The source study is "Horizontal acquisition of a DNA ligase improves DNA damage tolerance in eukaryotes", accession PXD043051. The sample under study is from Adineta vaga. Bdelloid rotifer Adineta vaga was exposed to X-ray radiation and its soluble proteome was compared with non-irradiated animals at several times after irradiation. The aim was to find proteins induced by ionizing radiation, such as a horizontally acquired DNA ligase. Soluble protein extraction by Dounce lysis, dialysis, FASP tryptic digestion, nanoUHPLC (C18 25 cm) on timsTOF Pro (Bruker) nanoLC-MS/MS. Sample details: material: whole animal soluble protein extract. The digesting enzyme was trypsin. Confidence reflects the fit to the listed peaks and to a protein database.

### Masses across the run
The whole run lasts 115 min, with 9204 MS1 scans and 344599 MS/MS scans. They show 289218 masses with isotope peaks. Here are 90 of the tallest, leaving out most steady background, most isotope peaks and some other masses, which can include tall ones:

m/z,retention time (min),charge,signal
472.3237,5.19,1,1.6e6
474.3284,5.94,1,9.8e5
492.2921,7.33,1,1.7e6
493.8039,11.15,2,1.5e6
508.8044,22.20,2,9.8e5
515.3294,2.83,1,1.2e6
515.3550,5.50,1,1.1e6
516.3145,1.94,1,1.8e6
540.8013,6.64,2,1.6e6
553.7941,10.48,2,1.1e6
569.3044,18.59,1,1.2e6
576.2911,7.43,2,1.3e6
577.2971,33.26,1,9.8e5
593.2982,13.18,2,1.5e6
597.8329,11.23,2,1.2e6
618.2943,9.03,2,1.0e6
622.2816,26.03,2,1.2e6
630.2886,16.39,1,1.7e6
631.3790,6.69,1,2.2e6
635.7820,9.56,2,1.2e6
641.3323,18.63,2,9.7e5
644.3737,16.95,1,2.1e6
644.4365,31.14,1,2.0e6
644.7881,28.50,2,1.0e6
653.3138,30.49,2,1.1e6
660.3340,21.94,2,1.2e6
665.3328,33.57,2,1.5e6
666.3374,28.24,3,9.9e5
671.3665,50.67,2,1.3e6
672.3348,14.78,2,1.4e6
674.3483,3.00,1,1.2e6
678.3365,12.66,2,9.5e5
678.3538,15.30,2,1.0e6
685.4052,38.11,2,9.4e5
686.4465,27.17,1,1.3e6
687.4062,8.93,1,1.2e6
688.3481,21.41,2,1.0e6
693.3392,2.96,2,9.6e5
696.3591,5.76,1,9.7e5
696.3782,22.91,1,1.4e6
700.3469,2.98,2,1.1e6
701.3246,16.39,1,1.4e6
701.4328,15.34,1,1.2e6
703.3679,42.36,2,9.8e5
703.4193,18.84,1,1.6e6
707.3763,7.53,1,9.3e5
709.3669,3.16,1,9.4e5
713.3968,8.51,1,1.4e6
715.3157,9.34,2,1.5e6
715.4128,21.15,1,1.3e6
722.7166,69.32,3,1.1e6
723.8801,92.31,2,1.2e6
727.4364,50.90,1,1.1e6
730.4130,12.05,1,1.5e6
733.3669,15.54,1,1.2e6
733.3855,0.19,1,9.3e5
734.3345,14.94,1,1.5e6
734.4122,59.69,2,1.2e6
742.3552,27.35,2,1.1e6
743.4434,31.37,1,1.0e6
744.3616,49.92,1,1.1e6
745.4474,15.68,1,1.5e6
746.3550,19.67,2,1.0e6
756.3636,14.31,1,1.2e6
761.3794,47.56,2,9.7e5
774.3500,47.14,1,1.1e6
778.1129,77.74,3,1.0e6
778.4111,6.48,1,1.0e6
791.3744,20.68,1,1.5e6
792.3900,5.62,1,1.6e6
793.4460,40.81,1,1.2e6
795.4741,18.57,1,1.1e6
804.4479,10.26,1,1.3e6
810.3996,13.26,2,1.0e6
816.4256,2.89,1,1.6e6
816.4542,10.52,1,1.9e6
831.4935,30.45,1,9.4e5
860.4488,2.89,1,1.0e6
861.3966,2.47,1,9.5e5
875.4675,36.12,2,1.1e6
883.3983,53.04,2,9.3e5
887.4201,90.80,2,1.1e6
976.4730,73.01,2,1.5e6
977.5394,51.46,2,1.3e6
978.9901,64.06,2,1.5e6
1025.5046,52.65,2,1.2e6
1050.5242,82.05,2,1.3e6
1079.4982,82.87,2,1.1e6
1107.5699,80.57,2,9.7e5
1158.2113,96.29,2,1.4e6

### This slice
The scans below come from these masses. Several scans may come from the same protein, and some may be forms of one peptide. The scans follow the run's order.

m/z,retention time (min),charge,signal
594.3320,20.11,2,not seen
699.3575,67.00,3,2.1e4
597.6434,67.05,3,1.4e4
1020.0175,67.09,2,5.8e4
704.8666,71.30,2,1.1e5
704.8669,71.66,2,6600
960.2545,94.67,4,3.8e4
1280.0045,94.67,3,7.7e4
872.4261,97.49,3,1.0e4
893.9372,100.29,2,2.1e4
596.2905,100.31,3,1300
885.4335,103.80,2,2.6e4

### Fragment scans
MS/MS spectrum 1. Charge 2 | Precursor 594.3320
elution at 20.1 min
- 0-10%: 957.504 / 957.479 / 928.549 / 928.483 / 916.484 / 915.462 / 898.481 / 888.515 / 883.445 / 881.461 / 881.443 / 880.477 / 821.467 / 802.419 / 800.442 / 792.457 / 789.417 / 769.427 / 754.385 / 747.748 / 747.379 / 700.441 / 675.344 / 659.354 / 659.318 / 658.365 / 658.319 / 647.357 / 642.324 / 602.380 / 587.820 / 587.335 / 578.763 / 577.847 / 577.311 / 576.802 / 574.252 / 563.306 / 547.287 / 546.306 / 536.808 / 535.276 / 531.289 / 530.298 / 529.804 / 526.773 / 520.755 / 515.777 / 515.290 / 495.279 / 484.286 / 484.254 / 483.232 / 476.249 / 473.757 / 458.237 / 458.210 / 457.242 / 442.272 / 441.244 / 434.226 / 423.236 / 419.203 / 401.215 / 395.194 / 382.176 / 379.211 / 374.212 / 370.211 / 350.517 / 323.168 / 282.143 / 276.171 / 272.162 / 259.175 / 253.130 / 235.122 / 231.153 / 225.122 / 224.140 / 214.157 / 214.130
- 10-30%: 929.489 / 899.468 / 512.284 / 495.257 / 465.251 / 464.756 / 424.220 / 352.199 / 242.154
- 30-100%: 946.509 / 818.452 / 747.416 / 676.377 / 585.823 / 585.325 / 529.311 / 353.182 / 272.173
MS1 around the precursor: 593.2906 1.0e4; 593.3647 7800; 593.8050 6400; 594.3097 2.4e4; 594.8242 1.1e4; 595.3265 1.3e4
Peptide call: QIQAAFKEPR (prob. 0.99)
Protein: Small ribosomal subunit protein uS2 (JYZ213_LOCUS36076, A0A815IT48, Adineta steineri)
Fragment matches:
y7	818.452
y8	946.509
p-NH3++	585.823
y6	747.416
p-H2O++	585.325
y5	676.377
y2	272.173
b3-NH3	353.182
y4	529.311
b4-NH3	424.220
y8-NH3++	465.251
y8-NH3	929.489
b3-H2O	352.199
b8-NH3	899.468
b5-NH3	495.257
b2	242.154
b5	512.284
y8-H2O++	464.756
y9++	530.298
b4-H2O	423.236
b8	916.484
y3	401.215
b3	370.211
b4	441.244
b6	659.354
y6++	374.212
int. FK	276.171
y8++	473.757
a2	214.157
b2-H2O	224.140
b2-NH3	225.122
b8-H2O	898.481
b6-NH3	642.324
int. AFKE	476.249
y5-H2O	658.365
y7-H2O	800.442
a5	484.286
b7-H2O	769.427

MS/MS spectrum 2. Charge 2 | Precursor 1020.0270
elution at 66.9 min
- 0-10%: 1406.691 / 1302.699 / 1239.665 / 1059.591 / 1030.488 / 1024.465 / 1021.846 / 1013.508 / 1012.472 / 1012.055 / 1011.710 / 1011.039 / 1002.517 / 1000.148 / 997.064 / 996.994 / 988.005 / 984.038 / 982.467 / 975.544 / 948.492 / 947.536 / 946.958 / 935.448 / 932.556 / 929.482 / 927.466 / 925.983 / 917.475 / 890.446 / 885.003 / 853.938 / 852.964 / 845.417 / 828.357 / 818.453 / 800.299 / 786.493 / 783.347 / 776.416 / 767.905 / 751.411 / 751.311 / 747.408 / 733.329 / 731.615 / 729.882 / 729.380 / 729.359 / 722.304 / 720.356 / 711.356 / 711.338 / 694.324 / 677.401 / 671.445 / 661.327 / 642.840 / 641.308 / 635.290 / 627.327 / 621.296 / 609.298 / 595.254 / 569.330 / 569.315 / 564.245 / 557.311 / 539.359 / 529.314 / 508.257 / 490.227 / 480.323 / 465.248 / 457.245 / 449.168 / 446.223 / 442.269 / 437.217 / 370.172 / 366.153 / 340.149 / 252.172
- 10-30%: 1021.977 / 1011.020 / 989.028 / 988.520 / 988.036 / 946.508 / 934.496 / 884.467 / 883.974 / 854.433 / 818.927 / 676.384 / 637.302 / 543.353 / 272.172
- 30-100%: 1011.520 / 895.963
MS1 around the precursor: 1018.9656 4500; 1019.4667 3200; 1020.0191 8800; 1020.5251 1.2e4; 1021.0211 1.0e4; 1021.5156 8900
Relative to scan 1, the neutral mass is about 851.39 Da heavier. Shared peaks include scan 1's y2, y4, y5, y6, y7 and y8.
Peptide call: FTPGSFTNQIQAAFKEPR (prob. 0.99)
Protein: Small ribosomal subunit protein uS2 (JYZ213_LOCUS36076, A0A815IT48, Adineta steineri)
Fragment matches:
y16++	895.963
p-NH3++	1011.520
y8	946.508
y5	676.384
y2	272.172
p-H2O++	1011.020
b6	637.302
y14++	818.927
y6	747.408
y4	529.314
y11-NH3++	642.840
y8-NH3	929.482
y9	1059.591
b5	490.227
y7	818.453

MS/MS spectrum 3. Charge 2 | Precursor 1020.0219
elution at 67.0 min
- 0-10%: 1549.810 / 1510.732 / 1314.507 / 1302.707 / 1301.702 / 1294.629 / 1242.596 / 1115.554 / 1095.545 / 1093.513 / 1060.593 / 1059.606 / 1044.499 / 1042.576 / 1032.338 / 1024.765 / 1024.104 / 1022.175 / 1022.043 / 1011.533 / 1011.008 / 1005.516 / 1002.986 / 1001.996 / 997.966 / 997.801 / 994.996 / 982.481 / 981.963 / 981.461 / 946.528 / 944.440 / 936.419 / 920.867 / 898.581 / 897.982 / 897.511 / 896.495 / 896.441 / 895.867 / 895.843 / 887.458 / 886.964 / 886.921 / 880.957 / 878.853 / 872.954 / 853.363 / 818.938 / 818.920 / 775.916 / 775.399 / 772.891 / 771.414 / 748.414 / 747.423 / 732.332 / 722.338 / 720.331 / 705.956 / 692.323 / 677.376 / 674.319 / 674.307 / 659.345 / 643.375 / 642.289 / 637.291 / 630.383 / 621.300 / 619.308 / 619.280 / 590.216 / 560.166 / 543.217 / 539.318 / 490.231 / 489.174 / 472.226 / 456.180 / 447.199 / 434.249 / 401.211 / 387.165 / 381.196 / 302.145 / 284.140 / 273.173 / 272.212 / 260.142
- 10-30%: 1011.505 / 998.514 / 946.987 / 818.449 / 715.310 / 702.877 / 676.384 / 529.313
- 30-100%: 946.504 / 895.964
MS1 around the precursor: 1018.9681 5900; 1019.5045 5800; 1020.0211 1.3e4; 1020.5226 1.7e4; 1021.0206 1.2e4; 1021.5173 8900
Same precursor as scan 2 and at about the same time. Recurring here: that scan's y4, y5, y6, y7, y8, y9, y14++ and y16++.
Peptide call: FTPGSFTNQIQAAFKEPR (prob. 0.99)
Protein: Small ribosomal subunit protein uS2 (JYZ213_LOCUS36076, A0A815IT48, Adineta steineri)
Fragment matches:
y16++	895.964
y8	946.504
y4	529.313
p-NH3++	1011.505
y5	676.384
y7	818.449
y16-NH3++	887.458
y11 13C	1302.707
y13++	775.399
y14++	818.920
b5	490.231
y9	1059.606
p-H2O++	1011.008
y11	1301.702
y6	747.423
b5-H2O	472.226
y3	401.211
b6-H2O	619.280
y5-NH3	659.345
b6	637.291
b14	1510.732
y13	1549.810
b7-H2O	720.331
y9-NH3	1042.576
y16-H2O++	886.964
b10	1093.513

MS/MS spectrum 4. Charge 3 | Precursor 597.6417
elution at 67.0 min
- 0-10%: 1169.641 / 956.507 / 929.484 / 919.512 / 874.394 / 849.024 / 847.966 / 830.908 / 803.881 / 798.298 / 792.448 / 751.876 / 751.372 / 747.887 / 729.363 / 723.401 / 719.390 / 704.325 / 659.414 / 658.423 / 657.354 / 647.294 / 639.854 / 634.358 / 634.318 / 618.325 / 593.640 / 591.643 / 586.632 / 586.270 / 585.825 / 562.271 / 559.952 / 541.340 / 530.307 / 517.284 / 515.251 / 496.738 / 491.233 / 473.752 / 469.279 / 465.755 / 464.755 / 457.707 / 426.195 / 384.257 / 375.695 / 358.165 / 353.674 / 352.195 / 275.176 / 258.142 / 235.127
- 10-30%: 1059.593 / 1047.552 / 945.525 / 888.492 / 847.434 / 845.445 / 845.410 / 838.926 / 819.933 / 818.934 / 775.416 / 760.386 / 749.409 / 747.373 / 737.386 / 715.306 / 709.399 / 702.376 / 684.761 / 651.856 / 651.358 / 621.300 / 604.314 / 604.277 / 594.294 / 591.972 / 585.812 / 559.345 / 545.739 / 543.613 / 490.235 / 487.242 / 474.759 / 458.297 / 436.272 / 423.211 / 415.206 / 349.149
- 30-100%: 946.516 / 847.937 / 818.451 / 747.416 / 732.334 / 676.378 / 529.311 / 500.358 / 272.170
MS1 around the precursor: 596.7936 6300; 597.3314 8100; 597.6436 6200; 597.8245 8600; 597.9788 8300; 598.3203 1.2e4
Against scan 3, the neutral mass is about 248.13 Da lighter. The peaks in common include that scan's y4, y5, y6, y7, y8, y9, y13++ and y14++.
Peptide call: PGSFTNQIQAAFKEPR (prob. 0.99)
Protein: Small ribosomal subunit protein uS2 (JYZ213_LOCUS36076, A0A815IT48, Adineta steineri)
Fragment matches:
y6	747.416
y7	818.451
b7	732.334
y8	946.516
y5	676.378
y4	529.311
y2	272.170
y15-NH3++	838.926
b7-NH3	715.306
p-NH3+++	591.972
y11++ 13C	651.856
b6	604.277
b5	490.235
y13++	775.416
y10-NH3++	585.812
b8	845.410
y11++	651.358
y15++	847.434
y14++	818.934
b14++	760.386
y9	1059.593
y9++	530.307
y8-NH3	929.484
b14-NH3++	751.876
b14-H2O++	751.372
y8-H2O++	464.755
p-H2O+++	591.643
b6-H2O	586.270
y8++	473.752
y10-H2O	1169.641

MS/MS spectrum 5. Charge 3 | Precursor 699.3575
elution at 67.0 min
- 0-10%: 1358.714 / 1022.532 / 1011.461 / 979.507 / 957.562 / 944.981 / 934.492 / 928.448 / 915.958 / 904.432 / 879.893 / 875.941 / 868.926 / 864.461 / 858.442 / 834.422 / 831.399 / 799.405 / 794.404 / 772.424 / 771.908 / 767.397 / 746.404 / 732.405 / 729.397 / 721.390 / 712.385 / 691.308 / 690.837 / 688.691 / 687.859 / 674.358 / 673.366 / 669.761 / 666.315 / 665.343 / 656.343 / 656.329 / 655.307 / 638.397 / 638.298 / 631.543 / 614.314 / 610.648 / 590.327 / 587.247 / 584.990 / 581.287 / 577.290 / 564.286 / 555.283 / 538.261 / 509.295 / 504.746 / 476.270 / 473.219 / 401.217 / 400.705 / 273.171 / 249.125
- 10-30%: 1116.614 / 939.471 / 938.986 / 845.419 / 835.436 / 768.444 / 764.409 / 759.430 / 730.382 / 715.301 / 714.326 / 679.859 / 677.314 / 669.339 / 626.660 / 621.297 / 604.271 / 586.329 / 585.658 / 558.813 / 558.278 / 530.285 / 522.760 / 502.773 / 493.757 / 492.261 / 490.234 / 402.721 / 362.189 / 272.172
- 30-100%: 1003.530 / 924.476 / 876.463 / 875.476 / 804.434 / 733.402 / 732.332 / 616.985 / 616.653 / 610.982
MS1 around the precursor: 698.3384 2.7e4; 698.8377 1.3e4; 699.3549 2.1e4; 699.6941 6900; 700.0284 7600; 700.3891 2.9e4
Against scan 2, the neutral mass is about 57.01 Da heavier. Recurring here: that scan's b5 and y2. Moved by the same mass: scan 2's y4 to 586.329, y5 to 733.402, y6 to 804.434, y7 to 875.476, y8 to 1003.530.
Peptide call: FTPGSFTNQIQAAFK(cam)EPR (prob. 0.90)
Protein: Small ribosomal subunit protein uS2 (JYZ213_LOCUS36076, A0A815IT48, Adineta steineri)
Fragment matches:
y16+++ 13C	616.985
y16++	924.476
y16+++	616.653
y8	1003.530
y7	875.476
y5	733.402
y6	804.434
int. PGSFTN	604.271
y4	586.329
y8-NH3++	493.757
y11++	679.859
b5	490.234
y12++	730.382
y2	272.172
y9++	558.813
y9	1116.614
y6++	402.721
y3	401.217
y16-NH3++	915.958
y12-H2O++	721.390
b2	249.125
y15++	875.941
y11	1358.714
b16-NH3++	904.432
y7-NH3	858.442

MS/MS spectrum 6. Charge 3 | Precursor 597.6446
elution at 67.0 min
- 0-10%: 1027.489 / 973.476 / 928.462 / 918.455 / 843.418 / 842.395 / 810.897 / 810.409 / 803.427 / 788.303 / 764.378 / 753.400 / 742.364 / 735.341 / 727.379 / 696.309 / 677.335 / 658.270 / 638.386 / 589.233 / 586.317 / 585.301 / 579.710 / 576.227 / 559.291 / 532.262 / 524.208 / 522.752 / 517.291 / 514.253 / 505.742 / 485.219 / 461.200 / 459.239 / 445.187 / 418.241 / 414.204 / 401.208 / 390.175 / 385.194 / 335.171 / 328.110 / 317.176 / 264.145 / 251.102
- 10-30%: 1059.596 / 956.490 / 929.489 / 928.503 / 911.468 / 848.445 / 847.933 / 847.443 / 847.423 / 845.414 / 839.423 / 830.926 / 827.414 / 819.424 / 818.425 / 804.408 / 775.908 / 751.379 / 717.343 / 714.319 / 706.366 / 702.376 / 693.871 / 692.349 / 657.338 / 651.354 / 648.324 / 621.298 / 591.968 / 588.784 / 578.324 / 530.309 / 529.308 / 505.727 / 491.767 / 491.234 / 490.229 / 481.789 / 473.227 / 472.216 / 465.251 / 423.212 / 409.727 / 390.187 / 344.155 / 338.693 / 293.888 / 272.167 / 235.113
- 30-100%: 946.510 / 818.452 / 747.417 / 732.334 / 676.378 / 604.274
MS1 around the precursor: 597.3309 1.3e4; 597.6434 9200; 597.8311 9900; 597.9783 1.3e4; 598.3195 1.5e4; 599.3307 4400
The same precursor as scan 4 and at about the same time. Shared peaks include that scan's y5, y6, y7, y8, y9, y9++, y11++ and y15++.
Peptide call: PGSFTNQIQAAFKEPR (prob. 0.99)
Protein: Small ribosomal subunit protein uS2 (JYZ213_LOCUS36076, A0A815IT48, Adineta steineri)
Fragment matches:
y7	818.452
y8	946.510
y5	676.378
b7	732.334
y6	747.417
b6	604.274
y2	272.167
y9++	530.309
p-NH3+++	591.968
y9	1059.596
b8	845.414
y8-NH3	929.489
y8-NH3++	465.251
b5-H2O	472.216
y4	529.308
y7++	409.727
y15++	847.443
b7-H2O	714.319
y11++	651.354
y5++	338.693
int. TNQ	344.155
b8-H2O	827.414
b5	490.229
y8-H2O	928.503
b14-H2O++	751.379
b9	973.476
int. AAFK	418.241
y3	401.208
b10-NH3	1027.489
y14-NH3++	810.409

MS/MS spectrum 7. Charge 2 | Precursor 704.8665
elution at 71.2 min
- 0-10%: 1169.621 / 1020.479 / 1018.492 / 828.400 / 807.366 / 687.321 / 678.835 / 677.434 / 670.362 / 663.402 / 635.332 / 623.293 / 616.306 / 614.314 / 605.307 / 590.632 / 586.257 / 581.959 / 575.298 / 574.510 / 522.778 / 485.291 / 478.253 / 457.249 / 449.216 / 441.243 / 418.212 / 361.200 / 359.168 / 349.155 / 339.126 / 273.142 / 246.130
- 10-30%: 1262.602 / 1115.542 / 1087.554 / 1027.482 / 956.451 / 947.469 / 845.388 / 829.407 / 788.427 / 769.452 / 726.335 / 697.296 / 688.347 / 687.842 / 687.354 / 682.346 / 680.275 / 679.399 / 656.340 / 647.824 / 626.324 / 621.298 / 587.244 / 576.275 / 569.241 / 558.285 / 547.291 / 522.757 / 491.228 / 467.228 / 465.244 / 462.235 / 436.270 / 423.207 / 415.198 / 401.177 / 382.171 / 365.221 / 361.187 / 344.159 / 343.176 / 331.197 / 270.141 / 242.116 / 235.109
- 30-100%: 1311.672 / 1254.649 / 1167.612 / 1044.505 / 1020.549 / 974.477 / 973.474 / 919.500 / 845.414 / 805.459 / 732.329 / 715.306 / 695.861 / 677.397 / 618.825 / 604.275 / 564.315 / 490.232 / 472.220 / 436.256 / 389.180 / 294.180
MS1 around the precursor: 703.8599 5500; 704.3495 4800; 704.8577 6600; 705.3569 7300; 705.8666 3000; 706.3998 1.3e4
Relative to scan 4, this peptide measures about 382.18 Da lighter. Recurring here: scan 4's b5, b6, b7 and b8. Moved by the same mass, divided by the ion's charge: scan 4's y6 to 365.221 (y3 here), y7 to 436.256 (y4 here), y9 to 677.397 (y6 here), y15++ to 656.340 (y12++ here).
Peptide call: PGSFTNQIQAAFK (prob. 0.99)
Protein: Small ribosomal subunit protein uS2 (JYZ213_LOCUS36076, A0A815IT48, Adineta steineri)
Fragment matches:
p-H2O++	695.861
y9	1020.549
y8	919.500
y6	677.397
y5	564.315
y4	436.256
y7	805.459
y11	1254.649
b7	732.329
b8	845.414
y11-H2O++	618.825
y12	1311.672
b10	1044.505
y2	294.180
b5	490.232
b9 13C	974.477
b6	604.275
y10	1167.612
b9	973.474
b4	389.180
b7-NH3	715.306
b5-H2O	472.220
y3	365.221
b3	242.116
a4	361.187
int. FTNQ	491.228
y12++	656.340
b11	1115.542
y5-NH3	547.291
y12-NH3++	647.824
b9-NH3	956.451
a5	462.235
int. TNQ	344.159
b12	1262.602
int. SF	235.109
a11	1087.554
b6-NH3	587.244
b10-NH3	1027.482
y7-NH3	788.427
a6	576.275
y10-H2O++	575.298
b6-H2O	586.257
int. QIQA	441.243
b8-NH3	828.400
int. QAAF	418.212

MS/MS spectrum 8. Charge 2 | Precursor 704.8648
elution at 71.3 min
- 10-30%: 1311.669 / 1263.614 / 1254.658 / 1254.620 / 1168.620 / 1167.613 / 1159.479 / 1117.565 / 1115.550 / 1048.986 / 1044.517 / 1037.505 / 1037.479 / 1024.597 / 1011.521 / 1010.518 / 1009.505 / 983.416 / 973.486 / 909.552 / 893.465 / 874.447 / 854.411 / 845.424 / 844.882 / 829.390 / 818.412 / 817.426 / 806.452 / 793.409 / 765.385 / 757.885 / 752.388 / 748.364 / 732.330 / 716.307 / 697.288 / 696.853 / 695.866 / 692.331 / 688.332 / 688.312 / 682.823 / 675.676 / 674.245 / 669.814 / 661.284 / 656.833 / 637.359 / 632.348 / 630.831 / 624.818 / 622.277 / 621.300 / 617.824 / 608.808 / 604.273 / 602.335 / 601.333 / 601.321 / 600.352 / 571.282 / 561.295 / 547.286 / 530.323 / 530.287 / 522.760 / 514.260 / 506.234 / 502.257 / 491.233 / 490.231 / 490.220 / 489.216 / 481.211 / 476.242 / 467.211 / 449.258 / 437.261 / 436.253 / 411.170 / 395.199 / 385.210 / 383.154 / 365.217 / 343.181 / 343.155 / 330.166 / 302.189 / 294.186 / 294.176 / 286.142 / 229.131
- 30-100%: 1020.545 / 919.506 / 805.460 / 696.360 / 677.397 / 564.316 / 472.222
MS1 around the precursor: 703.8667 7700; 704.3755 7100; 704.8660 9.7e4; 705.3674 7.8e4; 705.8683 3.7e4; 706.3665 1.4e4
The same precursor as scan 7 and at about the same time. The peaks in common include scan 7's y5, y6, y7, y8, y9, y10, y11 and y12.
Peptide call: PGSFTNQIQAAFK (prob. 0.99)
Protein: Small ribosomal subunit protein uS2 (JYZ213_LOCUS36076, A0A815IT48, Adineta steineri)
Fragment matches:
y6	677.397
y5	564.316
y8	919.506
y9	1020.545
p-NH3++	696.360
y7	805.460
b5-H2O	472.222
y12	1311.669
b10	1044.517
y3	365.217
b7	732.330
b11	1115.550
b8	845.424
p-H2O++	695.866
y4	436.253
y10	1167.613
y11	1254.658
b9	973.486
a8	817.426
b5	490.231
b6	604.273
y9-NH3++	502.257
y5-NH3	547.286
y2	294.186

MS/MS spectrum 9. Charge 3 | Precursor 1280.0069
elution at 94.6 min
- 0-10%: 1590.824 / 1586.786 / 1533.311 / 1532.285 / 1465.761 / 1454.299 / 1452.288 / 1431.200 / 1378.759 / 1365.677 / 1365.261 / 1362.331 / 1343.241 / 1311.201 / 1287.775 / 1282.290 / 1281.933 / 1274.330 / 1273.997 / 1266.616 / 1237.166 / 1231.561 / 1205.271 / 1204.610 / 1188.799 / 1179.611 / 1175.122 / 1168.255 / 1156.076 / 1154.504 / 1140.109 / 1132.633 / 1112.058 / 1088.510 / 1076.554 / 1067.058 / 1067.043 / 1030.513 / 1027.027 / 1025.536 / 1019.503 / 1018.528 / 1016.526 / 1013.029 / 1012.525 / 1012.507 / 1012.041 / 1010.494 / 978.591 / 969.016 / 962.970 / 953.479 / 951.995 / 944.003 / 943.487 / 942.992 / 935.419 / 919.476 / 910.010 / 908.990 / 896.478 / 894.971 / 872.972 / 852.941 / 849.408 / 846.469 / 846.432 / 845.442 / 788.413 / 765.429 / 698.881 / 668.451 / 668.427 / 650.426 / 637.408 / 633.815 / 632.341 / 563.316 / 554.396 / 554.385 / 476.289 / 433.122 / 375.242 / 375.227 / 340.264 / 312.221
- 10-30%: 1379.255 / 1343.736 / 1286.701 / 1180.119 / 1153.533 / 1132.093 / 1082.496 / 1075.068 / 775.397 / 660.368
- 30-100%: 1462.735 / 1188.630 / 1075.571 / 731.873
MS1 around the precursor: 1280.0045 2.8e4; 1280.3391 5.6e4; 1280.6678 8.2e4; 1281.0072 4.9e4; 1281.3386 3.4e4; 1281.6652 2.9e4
Peptide call: VIIVTNPNVDHQAITESAFVNIPVIAFC(cam)DPSTSLR (prob. 0.99)
Protein: Small ribosomal subunit protein uS2 (JYZ213_LOCUS36076, A0A815IT48, Adineta steineri)
Fragment matches:
b22++	1188.630
y13++	731.873
y13	1462.735
b20++ 13C	1075.571
b20++	1075.068
b21++	1132.093
y10	1153.533
b25++ 13C	1343.736
y9	1082.496
y6	660.368
y7	775.397
b22-NH3++	1180.119
b26++ 13C	1379.255
b24++	1286.701
y8	935.419
b25++	1343.241
y11	1266.616
b18++	951.995
b19-H2O++	1016.526
p-NH3+++	1274.330
y16++	894.971
y15++	845.442
b19++	1025.536
b26++	1378.759
y12	1365.677
b16++	872.972
b27++	1452.288
b18-NH3++	943.487
y3	375.242
y5	563.316
y14++	788.413
y4	476.289
b28++	1532.285
y20++	1112.058
b23++	1237.166
p-H2O+++	1273.997
y11++	633.815
y29-H2O++	1590.824
b18-H2O++	942.992
b22-H2O++	1179.611

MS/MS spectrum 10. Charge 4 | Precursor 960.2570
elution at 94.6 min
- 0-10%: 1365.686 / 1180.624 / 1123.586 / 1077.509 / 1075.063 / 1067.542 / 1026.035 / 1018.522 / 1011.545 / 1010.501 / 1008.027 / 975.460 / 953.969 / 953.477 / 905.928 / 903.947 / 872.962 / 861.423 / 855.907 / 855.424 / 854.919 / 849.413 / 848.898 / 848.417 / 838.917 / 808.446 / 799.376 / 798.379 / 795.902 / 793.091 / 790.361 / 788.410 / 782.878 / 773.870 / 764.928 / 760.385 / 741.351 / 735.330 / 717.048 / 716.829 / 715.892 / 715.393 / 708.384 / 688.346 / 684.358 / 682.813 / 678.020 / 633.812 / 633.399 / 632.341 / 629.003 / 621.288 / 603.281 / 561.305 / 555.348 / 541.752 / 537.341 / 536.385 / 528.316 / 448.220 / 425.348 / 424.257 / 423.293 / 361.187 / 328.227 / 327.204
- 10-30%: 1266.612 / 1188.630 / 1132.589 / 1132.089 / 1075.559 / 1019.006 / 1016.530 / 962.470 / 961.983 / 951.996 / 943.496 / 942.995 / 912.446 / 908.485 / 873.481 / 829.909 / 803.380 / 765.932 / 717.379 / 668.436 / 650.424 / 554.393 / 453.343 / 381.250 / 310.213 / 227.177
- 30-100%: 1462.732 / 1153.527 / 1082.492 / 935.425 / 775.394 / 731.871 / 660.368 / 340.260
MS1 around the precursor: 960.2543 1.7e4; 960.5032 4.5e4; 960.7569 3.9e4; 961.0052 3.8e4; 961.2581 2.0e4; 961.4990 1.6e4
Same neutral mass as scan 9, in a different charge state and at about the same time. The peaks in common include scan 9's y9, y10, y11, y11++, y12, y13, y13++ and y14++.
Peptide call: VIIVTNPNVDHQAITESAFVNIPVIAFC(cam)DPSTSLR (prob. 0.90)
Protein: Small ribosomal subunit protein uS2 (JYZ213_LOCUS36076, A0A815IT48, Adineta steineri)
Fragment matches:
y6	660.368
y13++	731.871
y8	935.425
y9	1082.492
y7	775.394
y10	1153.527
y13	1462.732
b18-NH3++	943.496
b21++ 13C	1132.589
b18++	951.996
b19-H2O++	1016.530
b18-H2O++	942.995
b22++	1188.630
y11	1266.612
int. IPV	310.213
int. PVIA	381.250
int. II	227.177
b21++	1132.089
y9++	541.752
b16++	872.962
b20++	1075.063
y11++	633.812
y14++	788.410
b21-NH3++	1123.586
int. PVIAF	528.316
y12	1365.686
int. VNIP	424.257
int. VNI	327.204
b15++	808.446
int. PVIAFC(cam)	688.346
int. FVN	361.187
int. IPVI	423.293

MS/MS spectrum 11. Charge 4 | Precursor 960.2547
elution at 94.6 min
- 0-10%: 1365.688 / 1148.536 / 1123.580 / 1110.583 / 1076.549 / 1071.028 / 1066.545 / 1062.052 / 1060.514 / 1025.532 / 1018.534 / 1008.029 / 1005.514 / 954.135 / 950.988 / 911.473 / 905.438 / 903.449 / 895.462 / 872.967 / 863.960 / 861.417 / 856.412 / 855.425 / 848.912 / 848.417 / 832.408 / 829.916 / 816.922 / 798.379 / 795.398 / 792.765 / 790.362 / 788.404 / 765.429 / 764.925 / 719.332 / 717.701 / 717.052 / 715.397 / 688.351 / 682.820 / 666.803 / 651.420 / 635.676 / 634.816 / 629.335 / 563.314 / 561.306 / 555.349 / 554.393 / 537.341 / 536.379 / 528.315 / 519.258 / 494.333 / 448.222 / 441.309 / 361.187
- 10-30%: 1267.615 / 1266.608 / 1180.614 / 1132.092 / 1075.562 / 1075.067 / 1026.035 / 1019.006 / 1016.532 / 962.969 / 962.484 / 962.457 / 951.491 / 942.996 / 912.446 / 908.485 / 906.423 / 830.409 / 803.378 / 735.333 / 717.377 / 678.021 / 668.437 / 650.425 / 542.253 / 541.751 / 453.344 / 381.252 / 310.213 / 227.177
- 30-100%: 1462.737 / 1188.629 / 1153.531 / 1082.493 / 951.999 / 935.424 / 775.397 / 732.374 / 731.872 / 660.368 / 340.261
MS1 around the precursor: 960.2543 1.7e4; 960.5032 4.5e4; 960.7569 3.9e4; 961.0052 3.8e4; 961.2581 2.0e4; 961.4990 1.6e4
The same neutral mass as scan 9, in a different charge state and at about the same time. Recurring here: scan 9's y7, y8, y9, y10, y11, y12, y13 and y13++.
Peptide call: VIIVTNPNVDHQAITESAFVNIPVIAFC(cam)DPSTSLR (prob. 0.90)
Protein: Small ribosomal subunit protein uS2 (JYZ213_LOCUS36076, A0A815IT48, Adineta steineri)
Fragment matches:
y13++ 13C	732.374
y6	660.368
y13++	731.872
y8	935.424
y9	1082.493
y10	1153.531
y7	775.397
y13	1462.737
b22++	1188.629
b18++	951.999
b21++	1132.092
b20++ 13C	1075.562
b18-H2O++	942.996
int. PVIA	381.252
y11 13C	1267.615
int. II	227.177
b19-H2O++	1016.532
b20++	1075.067
y11	1266.608
int. IPV	310.213
b19++ 13C	1026.035
y9++	541.751
int. FVN	361.187
b20-NH3++	1066.545
y5	563.314
b21-NH3++	1123.580
b16++	872.967
int. PVIAFC(cam)	688.351
int. PVIAF	528.315
b19++	1025.532
b16-H2O++	863.960
y12	1365.688

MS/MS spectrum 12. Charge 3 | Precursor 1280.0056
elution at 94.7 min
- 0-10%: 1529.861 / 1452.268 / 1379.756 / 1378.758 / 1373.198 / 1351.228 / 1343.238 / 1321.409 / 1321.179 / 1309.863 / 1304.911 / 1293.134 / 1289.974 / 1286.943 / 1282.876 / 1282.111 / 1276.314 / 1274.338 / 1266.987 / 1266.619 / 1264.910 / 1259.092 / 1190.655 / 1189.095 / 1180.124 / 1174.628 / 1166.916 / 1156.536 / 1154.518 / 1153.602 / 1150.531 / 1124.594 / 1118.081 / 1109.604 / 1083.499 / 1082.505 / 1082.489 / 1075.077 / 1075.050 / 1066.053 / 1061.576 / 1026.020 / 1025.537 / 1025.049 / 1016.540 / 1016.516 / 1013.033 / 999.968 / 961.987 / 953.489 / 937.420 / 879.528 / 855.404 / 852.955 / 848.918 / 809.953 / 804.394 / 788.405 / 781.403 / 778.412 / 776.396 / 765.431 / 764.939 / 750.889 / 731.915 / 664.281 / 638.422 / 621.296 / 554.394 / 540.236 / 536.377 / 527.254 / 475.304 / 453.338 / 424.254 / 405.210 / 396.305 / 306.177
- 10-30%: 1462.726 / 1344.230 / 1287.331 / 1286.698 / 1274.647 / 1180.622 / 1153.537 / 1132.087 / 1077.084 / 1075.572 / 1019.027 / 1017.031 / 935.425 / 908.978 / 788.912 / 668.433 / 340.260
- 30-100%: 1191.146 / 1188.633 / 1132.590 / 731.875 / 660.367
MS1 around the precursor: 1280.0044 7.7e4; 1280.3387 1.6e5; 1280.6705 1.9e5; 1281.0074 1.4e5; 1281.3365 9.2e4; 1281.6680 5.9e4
The same precursor as scan 9 and at about the same time. Recurring here: that scan's y6, y8, y9, y10, y11, y13, y13++ and y14++.
Peptide call: VIIVTNPNVDHQAITESAFVNIPVIAFC(cam)DPSTSLR (prob. 0.90)
Protein: Small ribosomal subunit protein uS2 (JYZ213_LOCUS36076, A0A815IT48, Adineta steineri)
Fragment matches:
b22++	1188.633
y13++	731.875
b21++ 13C	1132.590
y6	660.367
b21++	1132.087
b19-NH3++	1017.031
y13	1462.726
y10	1153.537
b24++	1286.698
b22-NH3++ 13C	1180.622
y8	935.425
y14++ 13C	788.912
y11	1266.619
y14++	788.405
b26++	1378.758
b25++	1343.238
b27++	1452.268
b20-H2O++	1066.053
y9 13C	1083.499
b19-H2O++	1016.540
b22-NH3++	1180.124
p-NH3+++	1274.338
y9	1082.489
int. VNIP	424.254
b19++	1025.537
b20++	1075.077

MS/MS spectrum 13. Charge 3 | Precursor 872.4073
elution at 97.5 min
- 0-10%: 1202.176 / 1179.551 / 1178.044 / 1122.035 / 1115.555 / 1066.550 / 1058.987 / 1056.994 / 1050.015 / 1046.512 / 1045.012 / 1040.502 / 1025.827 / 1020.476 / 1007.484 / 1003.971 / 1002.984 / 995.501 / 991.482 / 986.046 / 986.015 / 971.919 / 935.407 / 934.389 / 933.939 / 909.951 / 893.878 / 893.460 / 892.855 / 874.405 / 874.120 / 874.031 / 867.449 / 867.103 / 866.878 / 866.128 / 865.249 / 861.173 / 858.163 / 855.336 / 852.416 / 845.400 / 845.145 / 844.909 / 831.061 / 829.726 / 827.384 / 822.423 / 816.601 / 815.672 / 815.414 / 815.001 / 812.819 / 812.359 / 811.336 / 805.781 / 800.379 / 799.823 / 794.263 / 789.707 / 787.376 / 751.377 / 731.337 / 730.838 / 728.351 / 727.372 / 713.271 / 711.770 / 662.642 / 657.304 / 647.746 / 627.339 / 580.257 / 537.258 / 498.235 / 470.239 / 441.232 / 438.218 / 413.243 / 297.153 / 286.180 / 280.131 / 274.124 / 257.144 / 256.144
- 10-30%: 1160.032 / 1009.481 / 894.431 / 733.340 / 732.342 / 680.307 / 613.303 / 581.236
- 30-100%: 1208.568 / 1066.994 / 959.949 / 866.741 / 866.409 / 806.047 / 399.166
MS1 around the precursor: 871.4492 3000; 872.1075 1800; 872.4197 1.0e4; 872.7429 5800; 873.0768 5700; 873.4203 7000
Peptide call: QAPWDVMVDLFFYRDPEETEK (prob. 0.99)
Protein: Small ribosomal subunit protein uS2 (JYZ213_LOCUS36076, A0A815IT48, Adineta steineri)
Fragment matches:
y19+++	806.047
p-NH3+++	866.741
y15++	959.949
y19++	1208.568
p-H2O+++	866.409
int. PWD	399.166
y17++	1066.994
y16++	1009.481
y18++	1160.032
y6	732.342
y14++	894.431
b6-NH3	680.307
b5-NH3	581.236
y11++ 13C	731.337
y20+++	829.726
b15-NH3++	933.939
y12++	787.376
int. PWDV	498.235
y10++	657.304
b3	297.153
y11++	730.838
b5-H2O	580.257
b3-NH3	280.131
b7-NH3	811.336

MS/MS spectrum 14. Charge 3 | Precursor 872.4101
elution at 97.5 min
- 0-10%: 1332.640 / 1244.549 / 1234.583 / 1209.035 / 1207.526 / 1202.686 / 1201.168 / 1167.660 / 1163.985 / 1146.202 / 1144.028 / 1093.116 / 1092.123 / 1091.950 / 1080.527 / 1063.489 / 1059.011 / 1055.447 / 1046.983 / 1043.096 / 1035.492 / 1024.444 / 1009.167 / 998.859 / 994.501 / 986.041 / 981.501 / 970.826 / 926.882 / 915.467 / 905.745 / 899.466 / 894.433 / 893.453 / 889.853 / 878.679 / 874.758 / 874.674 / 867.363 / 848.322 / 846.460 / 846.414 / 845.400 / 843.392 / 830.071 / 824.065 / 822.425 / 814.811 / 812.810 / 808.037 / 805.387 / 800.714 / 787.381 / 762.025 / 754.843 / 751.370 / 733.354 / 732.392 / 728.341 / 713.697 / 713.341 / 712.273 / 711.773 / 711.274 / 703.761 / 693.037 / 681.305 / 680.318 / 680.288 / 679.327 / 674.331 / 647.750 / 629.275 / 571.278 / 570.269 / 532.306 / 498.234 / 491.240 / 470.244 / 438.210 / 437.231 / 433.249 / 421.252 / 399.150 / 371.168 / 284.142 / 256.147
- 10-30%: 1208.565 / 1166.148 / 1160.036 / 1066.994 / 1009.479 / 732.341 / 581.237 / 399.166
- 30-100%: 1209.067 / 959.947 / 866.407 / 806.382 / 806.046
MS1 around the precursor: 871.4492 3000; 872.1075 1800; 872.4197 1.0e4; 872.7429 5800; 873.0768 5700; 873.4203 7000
Same precursor as scan 13 and at about the same time. Shared peaks include scan 13's y12++, y14++, y15++, y16++, y17++, y18++, y19++ and y19+++.
Peptide call: QAPWDVMVDLFFYRDPEETEK (prob. 0.90)
Protein: Small ribosomal subunit protein uS2 (JYZ213_LOCUS36076, A0A815IT48, Adineta steineri)
Fragment matches:
y19+++ 13C	806.382
y19++ 13C	1209.067
p-H2O+++	866.407
y19+++	806.046
y15++	959.947
b5-NH3	581.237
int. PWD	399.166
y19++	1208.565
y16++	1009.479
y17++	1066.994
y6	732.341
y18++	1160.036
int. PWDV	498.234
y14++	894.433
y12++	787.381
int. PWDVM	629.275
int. PWDVMV	728.341
b17-NH3++	1046.983
b6-H2O	679.327

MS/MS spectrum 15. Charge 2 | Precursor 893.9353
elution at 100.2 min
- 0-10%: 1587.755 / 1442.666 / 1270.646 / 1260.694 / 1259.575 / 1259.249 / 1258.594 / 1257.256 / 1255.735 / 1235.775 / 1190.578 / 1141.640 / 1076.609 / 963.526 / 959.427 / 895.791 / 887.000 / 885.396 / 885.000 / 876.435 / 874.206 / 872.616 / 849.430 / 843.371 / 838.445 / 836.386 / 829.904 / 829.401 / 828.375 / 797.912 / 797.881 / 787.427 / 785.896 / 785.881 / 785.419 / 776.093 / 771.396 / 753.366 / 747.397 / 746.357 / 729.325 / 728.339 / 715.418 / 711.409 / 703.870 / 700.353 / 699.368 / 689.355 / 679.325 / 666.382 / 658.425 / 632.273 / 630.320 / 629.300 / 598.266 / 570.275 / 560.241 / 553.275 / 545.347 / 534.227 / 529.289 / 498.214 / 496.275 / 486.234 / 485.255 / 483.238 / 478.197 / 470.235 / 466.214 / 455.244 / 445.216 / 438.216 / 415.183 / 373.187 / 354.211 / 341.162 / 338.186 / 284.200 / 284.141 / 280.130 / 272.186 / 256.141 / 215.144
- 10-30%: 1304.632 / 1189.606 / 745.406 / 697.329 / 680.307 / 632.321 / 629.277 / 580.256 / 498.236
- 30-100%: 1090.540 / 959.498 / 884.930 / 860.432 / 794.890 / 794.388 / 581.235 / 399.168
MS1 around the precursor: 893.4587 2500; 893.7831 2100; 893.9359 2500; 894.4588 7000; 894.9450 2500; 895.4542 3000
Peptide call: QAPWDVMVDLFFYR (prob. 0.99)
Protein: Small ribosomal subunit protein uS2 (JYZ213_LOCUS36076, A0A815IT48, Adineta steineri)
Fragment matches:
y12++ 13C	794.890
y12++	794.388
int. PWD	399.168
p-H2O++	884.930
y8	1090.540
y6	860.432
b5-NH3	581.235
y7	959.498
y5	745.406
y4	632.321
b6-NH3	680.307
int. PWDVM	629.277
int. PWDV	498.236
y9	1189.606
b5-H2O	580.256
y10	1304.632
b6	697.329
y13++	829.904
b6-H2O	679.325
int. PW	284.141
y3	485.255
b5	598.266
b3-NH3	280.130
b4-NH3	466.214
y12-NH3++	785.881
b4	483.238
a4	455.244
y12	1587.755
y2	338.186
b7	828.375

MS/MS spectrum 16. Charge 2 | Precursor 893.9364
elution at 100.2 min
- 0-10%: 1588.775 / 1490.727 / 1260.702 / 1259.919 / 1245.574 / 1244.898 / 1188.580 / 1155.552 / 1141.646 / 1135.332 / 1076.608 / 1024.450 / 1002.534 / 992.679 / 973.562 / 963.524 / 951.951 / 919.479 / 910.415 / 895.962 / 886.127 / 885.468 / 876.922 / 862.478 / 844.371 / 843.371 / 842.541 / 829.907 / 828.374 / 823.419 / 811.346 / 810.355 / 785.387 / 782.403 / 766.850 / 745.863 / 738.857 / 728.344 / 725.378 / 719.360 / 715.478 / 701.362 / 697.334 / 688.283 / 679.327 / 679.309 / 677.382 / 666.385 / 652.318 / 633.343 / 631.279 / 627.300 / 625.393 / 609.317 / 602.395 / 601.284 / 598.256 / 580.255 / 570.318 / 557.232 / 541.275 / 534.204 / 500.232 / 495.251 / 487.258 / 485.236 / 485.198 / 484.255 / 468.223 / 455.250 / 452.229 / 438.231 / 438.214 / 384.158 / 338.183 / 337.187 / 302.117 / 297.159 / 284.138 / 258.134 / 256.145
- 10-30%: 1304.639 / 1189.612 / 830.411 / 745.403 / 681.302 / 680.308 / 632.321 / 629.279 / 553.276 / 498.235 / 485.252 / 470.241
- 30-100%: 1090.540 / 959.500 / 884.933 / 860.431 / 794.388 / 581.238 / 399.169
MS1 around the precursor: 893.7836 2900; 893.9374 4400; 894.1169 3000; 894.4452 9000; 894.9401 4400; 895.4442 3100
The same precursor as scan 15 and at about the same time. Shared peaks include that scan's y5, y6, y7, y8, y9, y10, y12++ and y13++.
Peptide call: QAPWDVMVDLFFYR (prob. 0.99)
Protein: Small ribosomal subunit protein uS2 (JYZ213_LOCUS36076, A0A815IT48, Adineta steineri)
Fragment matches:
y12++	794.388
p-H2O++	884.933
int. PWD	399.169
y8	1090.540
b5-NH3	581.238
y6	860.431
y7	959.500
int. PWDV	498.235
y5	745.403
y3	485.252
b6-NH3	680.308
y9	1189.612
y10	1304.639
y13++ 13C	830.411
y4	632.321
int. PWDVM	629.279
y13++	829.907
int. PW	284.138
y12-H2O++	785.387
b6	697.334
b7-NH3	811.346
int. PW-CO	256.145
b6-H2O	679.327
b5-H2O	580.255
y2	338.183
y11++	745.863
int. PWDVMV	728.344
b7	828.374
b8-NH3	910.415
b7-H2O	810.355
b9-H2O	1024.450
b3	297.159
int. WD	302.117
y3-NH3	468.223
y11	1490.727
b10	1155.552

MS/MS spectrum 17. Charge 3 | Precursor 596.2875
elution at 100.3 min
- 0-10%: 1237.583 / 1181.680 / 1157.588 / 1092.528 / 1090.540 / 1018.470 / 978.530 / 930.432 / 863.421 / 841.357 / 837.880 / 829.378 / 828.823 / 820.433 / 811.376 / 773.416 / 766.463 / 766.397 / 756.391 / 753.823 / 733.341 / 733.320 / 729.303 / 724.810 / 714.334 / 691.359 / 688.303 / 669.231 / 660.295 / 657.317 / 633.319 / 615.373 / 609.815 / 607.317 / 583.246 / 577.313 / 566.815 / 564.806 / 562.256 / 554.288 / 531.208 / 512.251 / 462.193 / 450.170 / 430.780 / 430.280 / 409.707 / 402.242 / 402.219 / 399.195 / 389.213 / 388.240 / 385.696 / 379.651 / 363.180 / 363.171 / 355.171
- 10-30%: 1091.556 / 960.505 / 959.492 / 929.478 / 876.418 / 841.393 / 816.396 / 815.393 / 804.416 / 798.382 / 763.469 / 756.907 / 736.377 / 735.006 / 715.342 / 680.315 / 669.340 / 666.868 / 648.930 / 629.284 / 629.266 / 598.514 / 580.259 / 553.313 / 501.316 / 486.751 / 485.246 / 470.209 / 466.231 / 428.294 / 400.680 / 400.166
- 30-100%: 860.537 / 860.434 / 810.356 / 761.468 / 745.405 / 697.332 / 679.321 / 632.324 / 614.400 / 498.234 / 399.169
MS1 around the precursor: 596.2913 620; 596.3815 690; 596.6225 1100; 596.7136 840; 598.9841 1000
Same neutral mass as scan 15, at another charge and at about the same time. Shared peaks include that scan's b6, y3, y4, y5, y6, y7 and y8.
Peptide call: QAPWDVMVDLFFYR (prob. 0.90)
Protein: Small ribosomal subunit protein uS2 (JYZ213_LOCUS36076, A0A815IT48, Adineta steineri)
Fragment matches:
y6	860.434
y4	632.324
int. PWD	399.169
b6	697.332
y5	745.405
b6-H2O	679.321
b7-H2O	810.356
int. PWDV	498.234
y3	485.246
b5-H2O	580.259
b6-NH3	680.315
y7	959.492
a6	669.340
y8	1090.540

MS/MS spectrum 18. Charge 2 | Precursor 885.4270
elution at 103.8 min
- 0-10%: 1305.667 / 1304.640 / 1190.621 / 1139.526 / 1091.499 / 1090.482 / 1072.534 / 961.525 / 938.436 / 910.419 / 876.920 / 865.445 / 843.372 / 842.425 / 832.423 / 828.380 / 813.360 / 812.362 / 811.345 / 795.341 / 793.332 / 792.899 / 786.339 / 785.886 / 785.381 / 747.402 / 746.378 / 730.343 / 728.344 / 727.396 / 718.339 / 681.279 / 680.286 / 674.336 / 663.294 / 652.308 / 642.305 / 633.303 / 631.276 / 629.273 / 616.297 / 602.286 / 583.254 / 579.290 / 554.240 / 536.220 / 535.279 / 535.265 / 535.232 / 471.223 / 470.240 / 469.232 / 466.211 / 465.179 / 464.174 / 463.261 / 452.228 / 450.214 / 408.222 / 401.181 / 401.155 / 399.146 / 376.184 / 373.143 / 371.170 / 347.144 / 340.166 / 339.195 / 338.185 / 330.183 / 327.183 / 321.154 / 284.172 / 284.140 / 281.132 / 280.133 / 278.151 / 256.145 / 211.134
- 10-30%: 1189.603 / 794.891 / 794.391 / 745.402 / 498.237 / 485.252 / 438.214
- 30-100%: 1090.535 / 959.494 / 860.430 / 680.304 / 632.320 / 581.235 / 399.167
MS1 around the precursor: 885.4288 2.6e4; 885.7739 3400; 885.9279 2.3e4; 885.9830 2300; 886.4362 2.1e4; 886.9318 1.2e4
Compared with scan 17, this peptide measures about 17.00 Da lighter. Recurring here: scan 17's y3, y4, y5, y6, y7 and y8.
Peptide call: (pyro)-QAPWDVMVDLFFYR (prob. 0.99)
Protein: Small ribosomal subunit protein uS2 (JYZ213_LOCUS36076, A0A815IT48, Adineta steineri)
Fragment matches:
int. PWD	399.167
b5	581.235
y8	1090.535
y7	959.494
y6	860.430
b6	680.304
y4	632.320
y3	485.252
y5	745.402
int. PWDV	498.237
y12++ 13C	794.891
y9	1189.603
y12++	794.391
a4	438.214
y10	1304.640
b7	811.345
b4	466.211
a6	652.308
b8	910.419
y2	338.185
y12-NH3++	785.886
int. PWDVM	629.273
y12-H2O++	785.381
b3	280.133
int. PW	284.140
int. PWDVMV	728.344
int. PW-CO	256.145
p-NH3++	876.920
int. WDV	401.181
b7-H2O	793.332
int. VMV	330.183
y2-NH3	321.154
y6-H2O	842.425
y8-H2O	1072.534

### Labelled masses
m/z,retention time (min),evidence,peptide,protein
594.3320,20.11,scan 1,QIQAAFKEPR,Small ribosomal subunit protein uS2 (A0A815IT48)
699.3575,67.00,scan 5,FTPGSFTNQIQAAFK(cam)EPR,Small ribosomal subunit protein uS2 (A0A815IT48)
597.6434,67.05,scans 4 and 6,PGSFTNQIQAAFKEPR,Small ribosomal subunit protein uS2 (A0A815IT48)
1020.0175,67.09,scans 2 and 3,FTPGSFTNQIQAAFKEPR,Small ribosomal subunit protein uS2 (A0A815IT48)
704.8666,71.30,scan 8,PGSFTNQIQAAFK,Small ribosomal subunit protein uS2 (A0A815IT48)
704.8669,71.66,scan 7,PGSFTNQIQAAFK,Small ribosomal subunit protein uS2 (A0A815IT48)
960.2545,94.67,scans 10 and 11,VIIVTNPNVDHQAITESAFVNIPVIAFC(cam)DPSTSLR,Small ribosomal subunit protein uS2 (A0A815IT48)
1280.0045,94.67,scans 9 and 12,VIIVTNPNVDHQAITESAFVNIPVIAFC(cam)DPSTSLR,Small ribosomal subunit protein uS2 (A0A815IT48)
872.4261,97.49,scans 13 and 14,QAPWDVMVDLFFYRDPEETEK,Small ribosomal subunit protein uS2 (A0A815IT48)
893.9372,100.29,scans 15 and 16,QAPWDVMVDLFFYR,Small ribosomal subunit protein uS2 (A0A815IT48)
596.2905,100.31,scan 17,QAPWDVMVDLFFYR,Small ribosomal subunit protein uS2 (A0A815IT48)
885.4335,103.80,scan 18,(pyro)-QAPWDVMVDLFFYR,Small ribosomal subunit protein uS2 (A0A815IT48)

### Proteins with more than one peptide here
- Scans 1, 2, 3, 4, 5, 6, 7, 8, 9, 10, 11, 12, 13, 14, 15, 16, 17 and 18: 7 peptides of Small ribosomal subunit protein uS2 (JYZ213_LOCUS36076, A0A815IT48, Adineta steineri). These scans cover residues 105-157 and 194-214 of its 296 residues.